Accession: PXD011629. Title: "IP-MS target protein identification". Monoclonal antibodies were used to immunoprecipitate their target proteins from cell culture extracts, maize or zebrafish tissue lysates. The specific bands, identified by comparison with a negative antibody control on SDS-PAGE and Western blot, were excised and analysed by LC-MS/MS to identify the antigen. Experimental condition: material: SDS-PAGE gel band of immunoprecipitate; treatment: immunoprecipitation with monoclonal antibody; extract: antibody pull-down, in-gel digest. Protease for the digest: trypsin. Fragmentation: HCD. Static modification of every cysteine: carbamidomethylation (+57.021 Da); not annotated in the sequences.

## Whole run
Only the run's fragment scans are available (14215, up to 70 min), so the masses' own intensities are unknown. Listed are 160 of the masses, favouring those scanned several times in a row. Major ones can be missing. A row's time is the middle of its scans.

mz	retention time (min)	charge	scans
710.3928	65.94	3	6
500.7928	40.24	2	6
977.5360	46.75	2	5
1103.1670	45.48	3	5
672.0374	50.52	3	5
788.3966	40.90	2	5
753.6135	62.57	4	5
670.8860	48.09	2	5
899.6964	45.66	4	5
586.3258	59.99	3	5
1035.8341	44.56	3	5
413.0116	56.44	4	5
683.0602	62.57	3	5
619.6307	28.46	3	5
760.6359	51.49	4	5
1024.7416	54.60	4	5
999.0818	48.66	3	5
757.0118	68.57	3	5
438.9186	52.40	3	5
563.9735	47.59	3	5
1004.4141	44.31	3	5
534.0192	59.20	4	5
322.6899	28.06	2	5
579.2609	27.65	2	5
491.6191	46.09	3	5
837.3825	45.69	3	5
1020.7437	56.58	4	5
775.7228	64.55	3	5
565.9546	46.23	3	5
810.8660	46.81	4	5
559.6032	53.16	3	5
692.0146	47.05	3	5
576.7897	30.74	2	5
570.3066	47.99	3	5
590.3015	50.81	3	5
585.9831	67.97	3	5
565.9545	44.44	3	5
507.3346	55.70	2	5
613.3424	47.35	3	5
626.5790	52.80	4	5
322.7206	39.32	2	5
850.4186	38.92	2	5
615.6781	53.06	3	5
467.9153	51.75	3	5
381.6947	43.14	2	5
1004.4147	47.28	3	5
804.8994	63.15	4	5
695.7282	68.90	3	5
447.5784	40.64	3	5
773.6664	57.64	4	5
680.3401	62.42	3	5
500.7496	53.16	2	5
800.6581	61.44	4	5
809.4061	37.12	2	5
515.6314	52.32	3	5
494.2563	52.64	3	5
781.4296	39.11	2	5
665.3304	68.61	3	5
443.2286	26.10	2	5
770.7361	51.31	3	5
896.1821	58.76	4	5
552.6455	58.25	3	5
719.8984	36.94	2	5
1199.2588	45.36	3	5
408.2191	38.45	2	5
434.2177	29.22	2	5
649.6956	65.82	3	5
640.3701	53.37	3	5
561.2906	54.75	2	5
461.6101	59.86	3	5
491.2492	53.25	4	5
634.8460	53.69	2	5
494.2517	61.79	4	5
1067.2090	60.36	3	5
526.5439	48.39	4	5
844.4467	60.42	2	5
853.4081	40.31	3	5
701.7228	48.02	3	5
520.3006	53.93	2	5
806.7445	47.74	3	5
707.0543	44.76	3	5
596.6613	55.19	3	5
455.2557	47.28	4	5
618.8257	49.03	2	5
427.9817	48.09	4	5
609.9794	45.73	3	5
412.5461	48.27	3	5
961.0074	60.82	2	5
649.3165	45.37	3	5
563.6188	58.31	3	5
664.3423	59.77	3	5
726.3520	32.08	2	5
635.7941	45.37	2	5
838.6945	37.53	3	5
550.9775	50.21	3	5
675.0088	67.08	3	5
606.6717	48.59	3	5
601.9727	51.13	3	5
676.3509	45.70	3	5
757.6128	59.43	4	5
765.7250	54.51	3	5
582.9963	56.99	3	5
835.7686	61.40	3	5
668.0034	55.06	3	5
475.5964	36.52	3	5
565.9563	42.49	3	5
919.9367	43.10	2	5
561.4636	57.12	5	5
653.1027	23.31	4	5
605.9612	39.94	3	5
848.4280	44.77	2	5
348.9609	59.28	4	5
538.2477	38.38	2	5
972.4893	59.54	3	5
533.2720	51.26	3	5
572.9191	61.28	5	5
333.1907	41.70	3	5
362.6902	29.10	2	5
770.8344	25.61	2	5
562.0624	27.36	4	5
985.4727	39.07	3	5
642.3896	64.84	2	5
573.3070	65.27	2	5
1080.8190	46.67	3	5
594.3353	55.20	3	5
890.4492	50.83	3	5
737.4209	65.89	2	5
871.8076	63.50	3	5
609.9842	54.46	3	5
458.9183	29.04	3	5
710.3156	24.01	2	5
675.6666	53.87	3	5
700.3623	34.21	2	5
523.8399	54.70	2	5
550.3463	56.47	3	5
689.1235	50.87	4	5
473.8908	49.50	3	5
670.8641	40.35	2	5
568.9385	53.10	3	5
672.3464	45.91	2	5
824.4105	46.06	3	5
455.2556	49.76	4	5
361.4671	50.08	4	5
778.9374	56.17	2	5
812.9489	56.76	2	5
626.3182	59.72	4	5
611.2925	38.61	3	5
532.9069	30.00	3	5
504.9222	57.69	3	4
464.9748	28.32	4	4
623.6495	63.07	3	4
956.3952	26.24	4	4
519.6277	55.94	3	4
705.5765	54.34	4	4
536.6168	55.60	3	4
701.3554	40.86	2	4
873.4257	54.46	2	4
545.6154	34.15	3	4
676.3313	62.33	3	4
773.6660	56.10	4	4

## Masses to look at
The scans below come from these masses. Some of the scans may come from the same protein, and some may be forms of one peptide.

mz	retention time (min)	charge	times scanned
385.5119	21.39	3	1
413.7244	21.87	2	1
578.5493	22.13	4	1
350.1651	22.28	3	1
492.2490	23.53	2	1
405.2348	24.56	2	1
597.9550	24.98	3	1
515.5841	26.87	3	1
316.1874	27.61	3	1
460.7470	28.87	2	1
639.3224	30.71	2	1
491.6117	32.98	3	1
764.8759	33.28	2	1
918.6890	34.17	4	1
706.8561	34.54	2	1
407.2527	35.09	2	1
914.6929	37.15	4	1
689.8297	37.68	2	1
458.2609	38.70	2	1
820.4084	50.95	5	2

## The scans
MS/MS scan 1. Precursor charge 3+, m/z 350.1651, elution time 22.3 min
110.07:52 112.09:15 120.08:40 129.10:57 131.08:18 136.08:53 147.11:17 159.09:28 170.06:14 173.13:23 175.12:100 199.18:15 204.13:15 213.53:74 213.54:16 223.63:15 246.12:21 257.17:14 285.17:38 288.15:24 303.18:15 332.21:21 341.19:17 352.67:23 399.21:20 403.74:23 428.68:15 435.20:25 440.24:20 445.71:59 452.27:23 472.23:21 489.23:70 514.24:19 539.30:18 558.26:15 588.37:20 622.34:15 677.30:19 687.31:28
Candidate sequences:
  ASWEERDR, probability 0.99
From: Small ribosomal subunit protein mS22 (MRPS22, P82650, Homo sapiens)
Peak labels:
- 112.09: immonium R-NH3
- 131.08: a2
- 159.09: immonium W
- 175.12: y1
- 223.63: y3(2+)
- 288.15: y4(2+)
- 352.67: y5(2+)
- 428.68: b7-H2O(2+)
- 445.71: y6(2+)
- 489.23: y7(2+)
- 558.26: y4-NH3
- 687.31: y5-NH3

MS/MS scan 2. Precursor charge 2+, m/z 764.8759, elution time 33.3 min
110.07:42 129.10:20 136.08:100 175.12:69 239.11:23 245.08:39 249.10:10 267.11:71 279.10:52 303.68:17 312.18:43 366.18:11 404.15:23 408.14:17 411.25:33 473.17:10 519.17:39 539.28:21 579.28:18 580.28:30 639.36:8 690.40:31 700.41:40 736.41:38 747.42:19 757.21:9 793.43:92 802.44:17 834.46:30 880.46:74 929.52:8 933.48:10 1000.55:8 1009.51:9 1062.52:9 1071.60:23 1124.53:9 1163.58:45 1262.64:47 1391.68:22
Candidate sequences:
  HEVTEMGQEVTLR, probability 0.99
From: T cell receptor beta variable 12-3 (TRBV12-3, P01733, Homo sapiens) (or a close relative)
Peak labels:
- 110.07: immonium H
- 175.12: y1
- 239.11: a2
- 249.10: b2-H2O
- 267.11: b2
- 366.18: b3
- 802.44: y7
- 933.48: y8
- 1062.52: y9
- 1163.58: y10
- 1262.64: y11
- 1391.68: y12

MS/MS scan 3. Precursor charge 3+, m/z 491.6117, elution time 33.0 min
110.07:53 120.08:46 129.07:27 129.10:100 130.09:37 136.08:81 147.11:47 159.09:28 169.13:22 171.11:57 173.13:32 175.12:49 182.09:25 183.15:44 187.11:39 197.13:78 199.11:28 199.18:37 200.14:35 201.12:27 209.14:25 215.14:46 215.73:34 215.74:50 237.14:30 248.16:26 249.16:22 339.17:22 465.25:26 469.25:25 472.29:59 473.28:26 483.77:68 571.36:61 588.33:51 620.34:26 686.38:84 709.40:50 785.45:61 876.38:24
Candidate sequences:
  VPTPLQQPHLTNK, probability 0.90
From: Nuclear receptor coactivator 6 (NCOA6, Q14686, Homo sapiens)
Peak labels:
- 110.07: immonium H
- 129.10: y1-H2O
- 130.09: y1-NH3
- 147.11: y1
- 169.13: a2
- 197.13: b2
- 588.33: y10(2+)
- 709.40: y6

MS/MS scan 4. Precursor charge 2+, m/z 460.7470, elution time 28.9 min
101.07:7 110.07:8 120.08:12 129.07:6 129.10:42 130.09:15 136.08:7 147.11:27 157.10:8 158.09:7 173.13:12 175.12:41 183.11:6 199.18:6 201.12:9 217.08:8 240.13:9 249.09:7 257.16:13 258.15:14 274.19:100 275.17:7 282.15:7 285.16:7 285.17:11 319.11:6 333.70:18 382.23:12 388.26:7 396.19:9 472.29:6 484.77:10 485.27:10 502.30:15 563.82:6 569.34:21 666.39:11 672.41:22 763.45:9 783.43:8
Candidate sequences:
  M[+15.9949]TGLNLQK, probability 0.99
From: Small ribosomal subunit protein mS22 (MRPS22, P82650, Homo sapiens)
Peak labels:
- 101.07: immonium Q
- 129.10: y1-H2O
- 130.09: y1-NH3
- 147.11: y1
- 249.09: b2
- 257.16: y2-H2O
- 258.15: y2-NH3
- 275.17: y2
- 285.16: internal-GLN
- 388.26: y3
- 485.27: y4-NH3
- 502.30: y4
- 672.41: y6

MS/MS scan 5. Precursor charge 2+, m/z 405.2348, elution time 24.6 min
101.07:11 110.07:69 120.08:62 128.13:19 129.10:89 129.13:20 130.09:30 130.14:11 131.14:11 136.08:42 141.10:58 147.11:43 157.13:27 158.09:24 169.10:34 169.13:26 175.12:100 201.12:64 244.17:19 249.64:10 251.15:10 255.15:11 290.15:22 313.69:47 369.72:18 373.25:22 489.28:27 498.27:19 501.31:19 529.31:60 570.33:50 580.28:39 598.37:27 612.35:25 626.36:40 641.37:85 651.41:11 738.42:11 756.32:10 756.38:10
Candidate sequences:
  APAGQLPR, probability 0.75
From: DNA replication licensing factor MCM3 (MCM3, P25205, Homo sapiens), if the peptide is right
Peak labels:
- 101.07: immonium Q
- 141.10: a2
- 158.09: y1-NH3
- 169.10: b2
- 175.12: y1
- 255.15: y2-NH3
- 369.72: y7(2+)
- 570.33: y5
- 641.37: y6
- 738.42: y7

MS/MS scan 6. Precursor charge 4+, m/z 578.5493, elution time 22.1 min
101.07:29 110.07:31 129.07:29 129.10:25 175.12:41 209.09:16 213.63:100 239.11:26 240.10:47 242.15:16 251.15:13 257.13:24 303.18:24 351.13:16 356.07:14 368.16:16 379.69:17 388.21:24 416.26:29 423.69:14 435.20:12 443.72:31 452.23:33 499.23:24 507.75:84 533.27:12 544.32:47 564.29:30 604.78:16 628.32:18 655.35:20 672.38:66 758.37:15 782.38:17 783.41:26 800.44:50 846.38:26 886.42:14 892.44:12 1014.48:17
Candidate sequences:
  LHHQNQQQIQQQQQQLQR, probability 0.99
From: Mediator of RNA polymerase II transcription subunit 15 (MED15, Q96RN5, Homo sapiens)
Peak labels:
- 101.07: immonium Q
- 110.07: immonium H
- 175.12: y1
- 242.15: internal-QI
- 251.15: b2
- 257.13: internal-QQ
- 303.18: y2
- 379.69: b6(2+)
- 388.21: b3
- 416.26: y3
- 435.20: b7-NH3(2+)
- 443.72: b7(2+)
- 507.75: b8(2+)
- 544.32: y4
- 564.29: b9(2+)
- 628.32: b10(2+)
- 655.35: y5-NH3
- 672.38: y5
- 758.37: b6
- 783.41: y6-NH3
- 800.44: y6
- 886.42: b7
- 1014.48: b8

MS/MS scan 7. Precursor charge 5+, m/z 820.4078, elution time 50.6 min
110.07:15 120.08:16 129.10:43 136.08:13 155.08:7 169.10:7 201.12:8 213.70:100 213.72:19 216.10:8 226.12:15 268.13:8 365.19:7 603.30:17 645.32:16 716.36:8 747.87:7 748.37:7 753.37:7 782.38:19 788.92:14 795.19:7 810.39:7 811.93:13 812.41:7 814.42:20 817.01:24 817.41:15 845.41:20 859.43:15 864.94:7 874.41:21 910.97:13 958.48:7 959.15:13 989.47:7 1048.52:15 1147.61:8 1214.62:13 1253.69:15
Candidate sequences:
  KSEHLSVRPQTALEEN[+0.9840]ETQKEVPQDQHLEAPADQSK, probability 0.35
  KSEHLSVRPQTALEENETQKEVPQDQHLEAPADQSK as its M+1 isotope, probability 0.20
From: Small ribosomal subunit protein mS23 (MRPS23, Q9Y3D9, Homo sapiens), if the peptide is right
Peak labels (first sequence):
- 110.07: immonium H
- 129.10: y1-H2O
- 603.30: y11-H2O(2+)
- 645.32: y6
- 716.36: y7
- 782.38: y14(2+)
- 788.92: b14(2+)
- 817.01: prec-NH3(5+)
- 845.41: y8
- 910.97: b16(2+)
- 958.48: y9
- 959.15: b25(3+)

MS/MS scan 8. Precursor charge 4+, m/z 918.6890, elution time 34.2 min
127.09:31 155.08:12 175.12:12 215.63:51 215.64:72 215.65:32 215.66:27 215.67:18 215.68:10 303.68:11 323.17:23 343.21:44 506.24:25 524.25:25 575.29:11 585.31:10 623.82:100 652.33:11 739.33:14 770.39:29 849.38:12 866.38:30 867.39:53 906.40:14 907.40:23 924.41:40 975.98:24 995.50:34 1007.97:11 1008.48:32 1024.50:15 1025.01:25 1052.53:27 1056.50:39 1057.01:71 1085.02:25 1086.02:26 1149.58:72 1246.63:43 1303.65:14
Candidate sequences:
  GPPGSQSQQGPPQGSLGPPPQGGM[+15.9949]QGPPGPQGQQNPAR, probability 0.90
From: pre-mRNA 3' end processing protein WDR33 (WDR33, Q9C0J8, Homo sapiens)
Peak labels:
- 127.09: a2
- 155.08: b2
- 175.12: y1
- 323.17: internal-PPQ
- 343.21: y3
- 506.24: b6-H2O
- 524.25: b6
- 575.29: y11(2+)
- 585.31: y5
- 623.82: y12(2+)
- 652.33: y13(2+)
- 739.33: b8
- 770.39: y7
- 849.38: b9-H2O
- 867.39: b9
- 906.40: b10-H2O
- 907.40: b10-NH3
- 924.41: b10
- 975.98: y20-CH4SO(2+)
- 995.50: y9
- 1007.97: y20(2+)
- 1024.50: y21-CH4SO(2+)
- 1052.53: y10
- 1056.50: y21(2+)
- 1057.01: y21(2+) 13C
- 1085.02: y22(2+)
- 1149.58: y11
- 1246.63: y12
- 1303.65: y13

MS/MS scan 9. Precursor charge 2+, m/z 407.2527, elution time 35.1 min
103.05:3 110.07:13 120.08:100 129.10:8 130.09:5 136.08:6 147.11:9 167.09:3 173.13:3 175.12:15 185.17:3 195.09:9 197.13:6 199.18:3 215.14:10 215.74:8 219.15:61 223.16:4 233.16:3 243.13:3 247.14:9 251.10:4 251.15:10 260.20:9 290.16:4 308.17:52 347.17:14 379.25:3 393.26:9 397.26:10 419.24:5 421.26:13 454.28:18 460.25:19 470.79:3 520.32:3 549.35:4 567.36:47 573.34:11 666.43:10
Candidate sequences:
  FVIGHLK, probability 0.99
From: Acyl-CoA 6-desaturase (FADS2, O95864, Homo sapiens) (or a close relative)
Peak labels:
- 110.07: immonium H
- 120.08: immonium F
- 129.10: y1-H2O
- 130.09: y1-NH3
- 147.11: y1
- 167.09: internal-GH-CO
- 195.09: internal-GH
- 219.15: a2
- 223.16: internal-HL-CO
- 247.14: b2
- 251.15: internal-HL
- 260.20: y2
- 308.17: internal-IGH
- 379.25: y3-H2O
- 397.26: y3
- 421.26: internal-IGHL
- 454.28: y4
- 567.36: y5
- 666.43: y6

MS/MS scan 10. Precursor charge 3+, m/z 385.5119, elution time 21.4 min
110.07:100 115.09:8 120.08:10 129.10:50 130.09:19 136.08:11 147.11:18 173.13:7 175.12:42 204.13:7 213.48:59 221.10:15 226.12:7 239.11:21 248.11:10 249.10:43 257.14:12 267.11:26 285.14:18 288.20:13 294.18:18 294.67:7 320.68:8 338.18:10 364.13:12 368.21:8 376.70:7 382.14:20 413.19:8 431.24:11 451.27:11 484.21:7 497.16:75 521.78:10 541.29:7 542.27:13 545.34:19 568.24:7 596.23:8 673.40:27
Candidate sequences:
  HEDDVQHFK, probability 0.99
From: GRB2-related adapter protein 2 (GRAP2, O75791, Homo sapiens)
Peak labels:
- 110.07: immonium H
- 120.08: immonium F
- 129.10: y1-H2O
- 130.09: y1-NH3
- 147.11: y1
- 239.11: a2
- 249.10: b2-H2O
- 257.14: internal-HF-CO
- 267.11: b2
- 285.14: internal-HF
- 294.18: y2
- 364.13: b3-H2O
- 382.14: b3
- 413.19: internal-QHF
- 431.24: y3
- 497.16: b4
- 541.29: y4-H2O
- 542.27: y4-NH3
- 568.24: a5
- 596.23: b5

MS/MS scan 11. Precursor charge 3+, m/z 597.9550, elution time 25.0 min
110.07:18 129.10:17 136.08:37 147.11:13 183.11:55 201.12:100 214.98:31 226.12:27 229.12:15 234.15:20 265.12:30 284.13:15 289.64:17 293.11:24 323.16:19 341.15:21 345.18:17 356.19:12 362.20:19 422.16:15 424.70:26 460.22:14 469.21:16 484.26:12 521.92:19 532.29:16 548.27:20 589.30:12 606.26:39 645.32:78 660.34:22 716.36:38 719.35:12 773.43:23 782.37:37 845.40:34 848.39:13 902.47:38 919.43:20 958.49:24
Candidate sequences:
  EVPQDQHLEAPADQSK, probability 0.99
From: Small ribosomal subunit protein mS23 (MRPS23, Q9Y3D9, Homo sapiens)
Peak labels:
- 110.07: immonium H
- 129.10: y1-H2O
- 147.11: y1
- 201.12: a2
- 226.12: internal-PQ
- 229.12: b2
- 234.15: y2
- 284.13: internal-PAD
- 323.16: y6(2+)
- 341.15: internal-PQD
- 345.18: y3-NH3
- 362.20: y3
- 469.21: internal-PQDQ
- 521.92: y14(3+)
- 548.27: y5
- 606.26: internal-PQDQH
- 645.32: y6
- 716.36: y7
- 719.35: internal-PQDQHL
- 782.37: y14(2+)
- 845.40: y8
- 958.49: y9
Probable second peptide in the scan: YEELQQTAGR/2 at m/z 597.79, with b2 293.11, b3 422.16, y5 532.29, y6 660.34, y7 773.43, y8 902.47

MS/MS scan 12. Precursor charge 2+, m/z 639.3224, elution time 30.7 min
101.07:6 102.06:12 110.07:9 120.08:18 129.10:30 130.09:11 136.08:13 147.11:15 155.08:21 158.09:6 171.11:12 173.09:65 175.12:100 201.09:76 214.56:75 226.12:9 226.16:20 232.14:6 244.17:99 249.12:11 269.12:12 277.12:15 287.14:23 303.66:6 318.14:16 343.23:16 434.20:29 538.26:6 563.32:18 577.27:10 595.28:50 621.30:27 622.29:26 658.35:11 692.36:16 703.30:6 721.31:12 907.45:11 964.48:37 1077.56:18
Candidate sequences:
  AELGSQEGYVPK, probability 0.99
From: GRB2-related adapter protein 2 (GRAP2, O75791, Homo sapiens)
Peak labels:
- 101.07: immonium Q
- 102.06: immonium E
- 129.10: y1-H2O
- 130.09: y1-NH3
- 136.08: immonium Y
- 147.11: y1
- 171.11: internal-LG
- 173.09: a2
- 201.09: b2
- 226.16: y2-H2O
- 244.17: y2
- 343.23: y3
- 563.32: y5
- 692.36: y6
- 907.45: y8
- 964.48: y9
- 1077.56: y10

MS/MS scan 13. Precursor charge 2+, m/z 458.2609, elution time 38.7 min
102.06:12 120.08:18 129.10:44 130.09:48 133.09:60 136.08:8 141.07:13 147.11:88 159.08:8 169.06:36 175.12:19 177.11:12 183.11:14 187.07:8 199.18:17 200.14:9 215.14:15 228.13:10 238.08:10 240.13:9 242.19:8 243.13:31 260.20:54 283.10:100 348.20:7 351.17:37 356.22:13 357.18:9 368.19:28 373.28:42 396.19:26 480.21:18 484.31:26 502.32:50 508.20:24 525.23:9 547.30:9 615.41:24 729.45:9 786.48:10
Candidate sequences:
  EGNLELLK, probability 0.99
From: Small ribosomal subunit protein mS35 (MRPS35, P82673, Homo sapiens)
Peak labels:
- 102.06: a1
- 129.10: y1-H2O
- 130.09: y1-NH3
- 147.11: y1
- 159.08: a2
- 169.06: b2-H2O
- 187.07: b2
- 200.14: internal-NL-CO
- 215.14: internal-LE-CO
- 228.13: internal-NL
- 242.19: y2-H2O
- 243.13: internal-LE
- 260.20: y2
- 283.10: b3-H2O
- 356.22: internal-LEL
- 357.18: internal-NLE
- 373.28: y3
- 396.19: b4-H2O
- 484.31: y4-H2O
- 502.32: y4
- 525.23: b5-H2O
- 615.41: y5
- 729.45: y6
- 786.48: y7

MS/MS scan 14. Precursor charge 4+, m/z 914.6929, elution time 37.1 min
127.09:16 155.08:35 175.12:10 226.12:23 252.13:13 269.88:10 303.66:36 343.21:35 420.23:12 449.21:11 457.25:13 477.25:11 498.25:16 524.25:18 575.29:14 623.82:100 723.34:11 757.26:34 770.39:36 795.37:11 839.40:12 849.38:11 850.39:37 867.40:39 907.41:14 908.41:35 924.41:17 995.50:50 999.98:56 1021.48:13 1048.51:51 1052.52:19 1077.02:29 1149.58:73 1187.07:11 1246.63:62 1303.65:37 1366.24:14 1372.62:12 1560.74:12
Relative to scan 8, the neutral mass is about 15.98 Da lighter. Shared peaks include scan 8's y7, y9, y10, y11, y11(2+), y12, y12(2+) and y13. Moved by the same mass, divided by the ion's charge: that scan's y20(2+) to 999.98, y21(2+) to 1048.51, y22(2+) to 1077.02.
Candidate sequences:
  GPPGSQSQQGPPQGSLGPPPQGGMQGPPGPQGQQNPAR, probability 0.90
From: pre-mRNA 3' end processing protein WDR33 (WDR33, Q9C0J8, Homo sapiens)
Peak labels:
- 127.09: a2
- 155.08: b2
- 175.12: y1
- 226.12: internal-PQ
- 252.13: b3
- 343.21: y3
- 420.23: internal-PPPQ
- 457.25: y4
- 477.25: internal-PPPQG
- 498.25: y9(2+)
- 524.25: b6
- 575.29: y11(2+)
- 623.82: y12(2+)
- 770.39: y7
- 839.40: a9
- 849.38: b9-H2O
- 867.40: b9
- 924.41: b10
- 995.50: y9
- 999.98: y20(2+)
- 1021.48: b11
- 1048.51: y21(2+)
- 1052.52: y10
- 1077.02: y22(2+)
- 1149.58: y11
- 1246.63: y12
- 1303.65: y13
- 1372.62: b15-H2O
- 1560.74: b17

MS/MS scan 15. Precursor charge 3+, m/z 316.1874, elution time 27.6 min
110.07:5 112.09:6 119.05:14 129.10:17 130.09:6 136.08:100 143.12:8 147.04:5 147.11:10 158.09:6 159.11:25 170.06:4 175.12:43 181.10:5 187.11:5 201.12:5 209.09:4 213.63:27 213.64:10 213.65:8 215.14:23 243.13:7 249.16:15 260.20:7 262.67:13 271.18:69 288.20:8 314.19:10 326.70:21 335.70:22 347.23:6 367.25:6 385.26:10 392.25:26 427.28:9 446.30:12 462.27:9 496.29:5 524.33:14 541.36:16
Candidate sequences:
  YIEPLRR, probability 0.98
From: Mediator of RNA polymerase II transcription subunit 15 (MED15, Q96RN5, Homo sapiens)
Peak labels:
- 112.09: immonium R-NH3
- 136.08: immonium Y
- 158.09: y1-NH3
- 175.12: y1
- 215.14: internal-IE-CO
- 243.13: internal-IE
- 249.16: a2
- 262.67: y4-NH3(2+)
- 271.18: y4(2+)
- 314.19: y2-NH3
- 326.70: y5-H2O(2+)
- 335.70: y5(2+)
- 367.25: internal-PLR
- 392.25: y6(2+)
- 427.28: y3-NH3
- 496.29: internal-EPLR
- 524.33: y4-NH3
- 541.36: y4

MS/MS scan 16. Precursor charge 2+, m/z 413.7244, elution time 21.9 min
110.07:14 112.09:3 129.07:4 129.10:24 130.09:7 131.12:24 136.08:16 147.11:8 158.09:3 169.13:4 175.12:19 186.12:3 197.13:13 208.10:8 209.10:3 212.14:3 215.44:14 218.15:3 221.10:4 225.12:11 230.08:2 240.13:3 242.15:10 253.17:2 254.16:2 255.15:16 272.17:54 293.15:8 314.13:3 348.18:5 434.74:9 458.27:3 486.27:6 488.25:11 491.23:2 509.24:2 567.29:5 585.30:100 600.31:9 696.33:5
Candidate sequences:
  IQPSEPR, probability 0.90
From: T cell receptor beta variable 12-3 (TRBV12-3, P01733, Homo sapiens) (or a close relative)
Peak labels:
- 112.09: immonium R-NH3
- 158.09: y1-NH3
- 175.12: y1
- 225.12: b2-NH3
- 242.15: b2
- 254.16: y2-H2O
- 255.15: y2-NH3
- 272.17: y2
- 293.15: y5(2+)
- 314.13: internal-PSE
- 348.18: y6-H2O(2+)
- 488.25: y4
- 567.29: y5-H2O
- 585.30: y5
- 696.33: y6-NH3

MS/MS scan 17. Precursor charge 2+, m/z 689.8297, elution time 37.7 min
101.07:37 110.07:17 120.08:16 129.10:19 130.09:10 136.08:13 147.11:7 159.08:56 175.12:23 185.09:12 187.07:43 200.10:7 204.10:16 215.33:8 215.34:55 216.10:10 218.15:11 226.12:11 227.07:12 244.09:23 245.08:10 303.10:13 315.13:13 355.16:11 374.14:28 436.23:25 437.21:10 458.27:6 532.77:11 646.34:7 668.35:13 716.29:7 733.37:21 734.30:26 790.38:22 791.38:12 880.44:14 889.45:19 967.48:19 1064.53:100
Candidate sequences:
  DAQPSFSAEDIAK, probability 0.99
From: DNA replication licensing factor MCM3 (MCM3, P25205, Homo sapiens)
Peak labels:
- 101.07: immonium Q
- 120.08: immonium F
- 129.10: y1-H2O
- 130.09: y1-NH3
- 147.11: y1
- 159.08: a2
- 185.09: internal-PS
- 187.07: b2
- 200.10: internal-AQ
- 218.15: y2
- 226.12: internal-QP
- 227.07: internal-ED-H2O
- 245.08: internal-ED
- 315.13: b3
- 532.77: y10(2+)
- 646.34: y6
- 716.29: b7-NH3
- 733.37: y7
- 880.44: y8
- 967.48: y9
- 1064.53: y10

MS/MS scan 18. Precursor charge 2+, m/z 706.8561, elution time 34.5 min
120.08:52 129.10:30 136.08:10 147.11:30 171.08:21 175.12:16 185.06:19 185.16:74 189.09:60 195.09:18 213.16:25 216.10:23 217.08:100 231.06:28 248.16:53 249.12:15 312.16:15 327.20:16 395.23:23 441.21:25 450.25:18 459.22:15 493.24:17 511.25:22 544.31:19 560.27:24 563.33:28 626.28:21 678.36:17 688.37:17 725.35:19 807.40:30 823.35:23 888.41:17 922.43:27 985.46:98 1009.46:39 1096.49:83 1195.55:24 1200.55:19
Candidate sequences:
  LVNTPYVDNSYK, probability 0.99
From: Serine beta-lactamase-like protein LACTB, mitochondrial (LACTB, P83111, Homo sapiens)
Peak labels:
- 129.10: y1-H2O
- 136.08: immonium Y
- 147.11: y1
- 185.16: a2
- 213.16: b2
- 327.20: b3
- 493.24: y8(2+)
- 511.25: y4
- 626.28: y5
- 688.37: b6
- 725.35: y6
- 888.41: y7
- 985.46: y8
- 1200.55: y10

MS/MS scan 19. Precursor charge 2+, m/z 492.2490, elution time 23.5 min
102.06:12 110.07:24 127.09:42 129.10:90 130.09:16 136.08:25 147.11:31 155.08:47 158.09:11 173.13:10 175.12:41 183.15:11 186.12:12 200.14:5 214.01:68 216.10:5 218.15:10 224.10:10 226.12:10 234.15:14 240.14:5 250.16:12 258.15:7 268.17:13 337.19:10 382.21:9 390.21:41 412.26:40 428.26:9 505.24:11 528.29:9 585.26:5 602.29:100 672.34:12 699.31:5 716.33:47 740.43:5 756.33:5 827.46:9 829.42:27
Candidate sequences:
  GPLNPDSQR, probability 0.99
From: Nuclear receptor coactivator 6 (NCOA6, Q14686, Homo sapiens)
Peak labels:
- 127.09: a2
- 155.08: b2
- 158.09: y1-NH3
- 175.12: y1
- 216.10: internal-SQ
- 250.16: b3-H2O
- 268.17: b3
- 382.21: b4
- 390.21: y3
- 505.24: y4
- 585.26: y5-NH3
- 602.29: y5
- 699.31: y6-NH3
- 716.33: y6
- 829.42: y7

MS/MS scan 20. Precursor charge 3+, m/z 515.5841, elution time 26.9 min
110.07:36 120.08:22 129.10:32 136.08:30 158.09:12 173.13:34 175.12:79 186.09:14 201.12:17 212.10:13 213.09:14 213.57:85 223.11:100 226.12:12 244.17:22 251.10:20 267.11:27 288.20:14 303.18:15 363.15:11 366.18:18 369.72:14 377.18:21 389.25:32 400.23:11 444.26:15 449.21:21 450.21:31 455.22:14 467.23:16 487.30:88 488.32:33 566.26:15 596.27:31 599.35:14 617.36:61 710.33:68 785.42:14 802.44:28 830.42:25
Against scan 2, this peptide measures about 15.99 Da heavier. Recurring here: scan 2's b2, b3, y1 and y7.
Candidate sequences:
  HEVTEM[+15.9949]GQEVTLR, probability 0.99
From: T cell receptor beta variable 12-3 (TRBV12-3, P01733, Homo sapiens) (or a close relative)
Peak labels:
- 110.07: immonium H
- 158.09: y1-NH3
- 175.12: y1
- 267.11: b2
- 288.20: y2
- 363.15: b6-H2O(2+)
- 366.18: b3
- 389.25: y3
- 449.21: b4-H2O
- 467.23: b4
- 488.32: y4
- 596.27: b5
- 599.35: y5-H2O
- 617.36: y5
- 785.42: y7-NH3
- 802.44: y7

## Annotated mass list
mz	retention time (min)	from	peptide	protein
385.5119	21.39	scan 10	HEDDVQHFK	GRAP2
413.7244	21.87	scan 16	IQPSEPR	TRBV12-3 (or a close relative)
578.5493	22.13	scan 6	LHHQNQQQIQQQQQQLQR	MED15
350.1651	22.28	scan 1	ASWEERDR	MRPS22
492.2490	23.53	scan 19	GPLNPDSQR	NCOA6
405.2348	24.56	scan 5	APAGQLPR (uncertain)	MCM3, if the peptide is right
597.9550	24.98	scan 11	EVPQDQHLEAPADQSK	MRPS23
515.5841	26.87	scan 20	HEVTEM[+15.9949]GQEVTLR	TRBV12-3 (or a close relative)
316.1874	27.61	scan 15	YIEPLRR	MED15
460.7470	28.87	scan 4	M[+15.9949]TGLNLQK	MRPS22
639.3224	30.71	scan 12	AELGSQEGYVPK	GRAP2
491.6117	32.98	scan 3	VPTPLQQPHLTNK	NCOA6
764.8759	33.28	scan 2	HEVTEMGQEVTLR	TRBV12-3 (or a close relative)
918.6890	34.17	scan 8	GPPGSQSQQGPPQGSLGPPPQGGM[+15.9949]QGPPGPQGQQNPAR	WDR33
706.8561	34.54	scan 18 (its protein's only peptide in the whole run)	LVNTPYVDNSYK	LACTB (rests on one peptide)
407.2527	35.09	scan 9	FVIGHLK	FADS2 (or a close relative)
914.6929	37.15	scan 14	GPPGSQSQQGPPQGSLGPPPQGGMQGPPGPQGQQNPAR	WDR33
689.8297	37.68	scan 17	DAQPSFSAEDIAK	MCM3
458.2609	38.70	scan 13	EGNLELLK	MRPS35
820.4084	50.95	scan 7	KSEHLSVRPQTALEEN[+0.9840]ETQKEVPQDQHLEAPADQSK (only a guess)	MRPS23, if the peptide is right

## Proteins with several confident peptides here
- Scans 1 and 4: 2 peptides of Small ribosomal subunit protein mS22 (MRPS22, P82650, Homo sapiens). These scans cover residues 82-89 and 184-191 of its 360 residues.
- Scans 2, 16 and 20: 2 peptides of T cell receptor beta variable 12-3 (TRBV12-3, P01733, Homo sapiens). These scans cover residues 29-41 and 98-104 of its 115 residues. Each could also come from a close relative.
- Scans 3 and 19: 2 peptides of Nuclear receptor coactivator 6 (NCOA6, Q14686, Homo sapiens). These scans cover residues 414-426 and 1059-1067 of its 2063 residues.
- Scans 6 and 15: 2 peptides of Mediator of RNA polymerase II transcription subunit 15 (MED15, Q96RN5, Homo sapiens). These scans cover residues 223-240 and 542-548 of its 788 residues.
- Scans 10 and 12: 2 peptides of GRB2-related adapter protein 2 (GRAP2, O75791, Homo sapiens). These scans cover residues 37-48 and 98-106 of its 330 residues.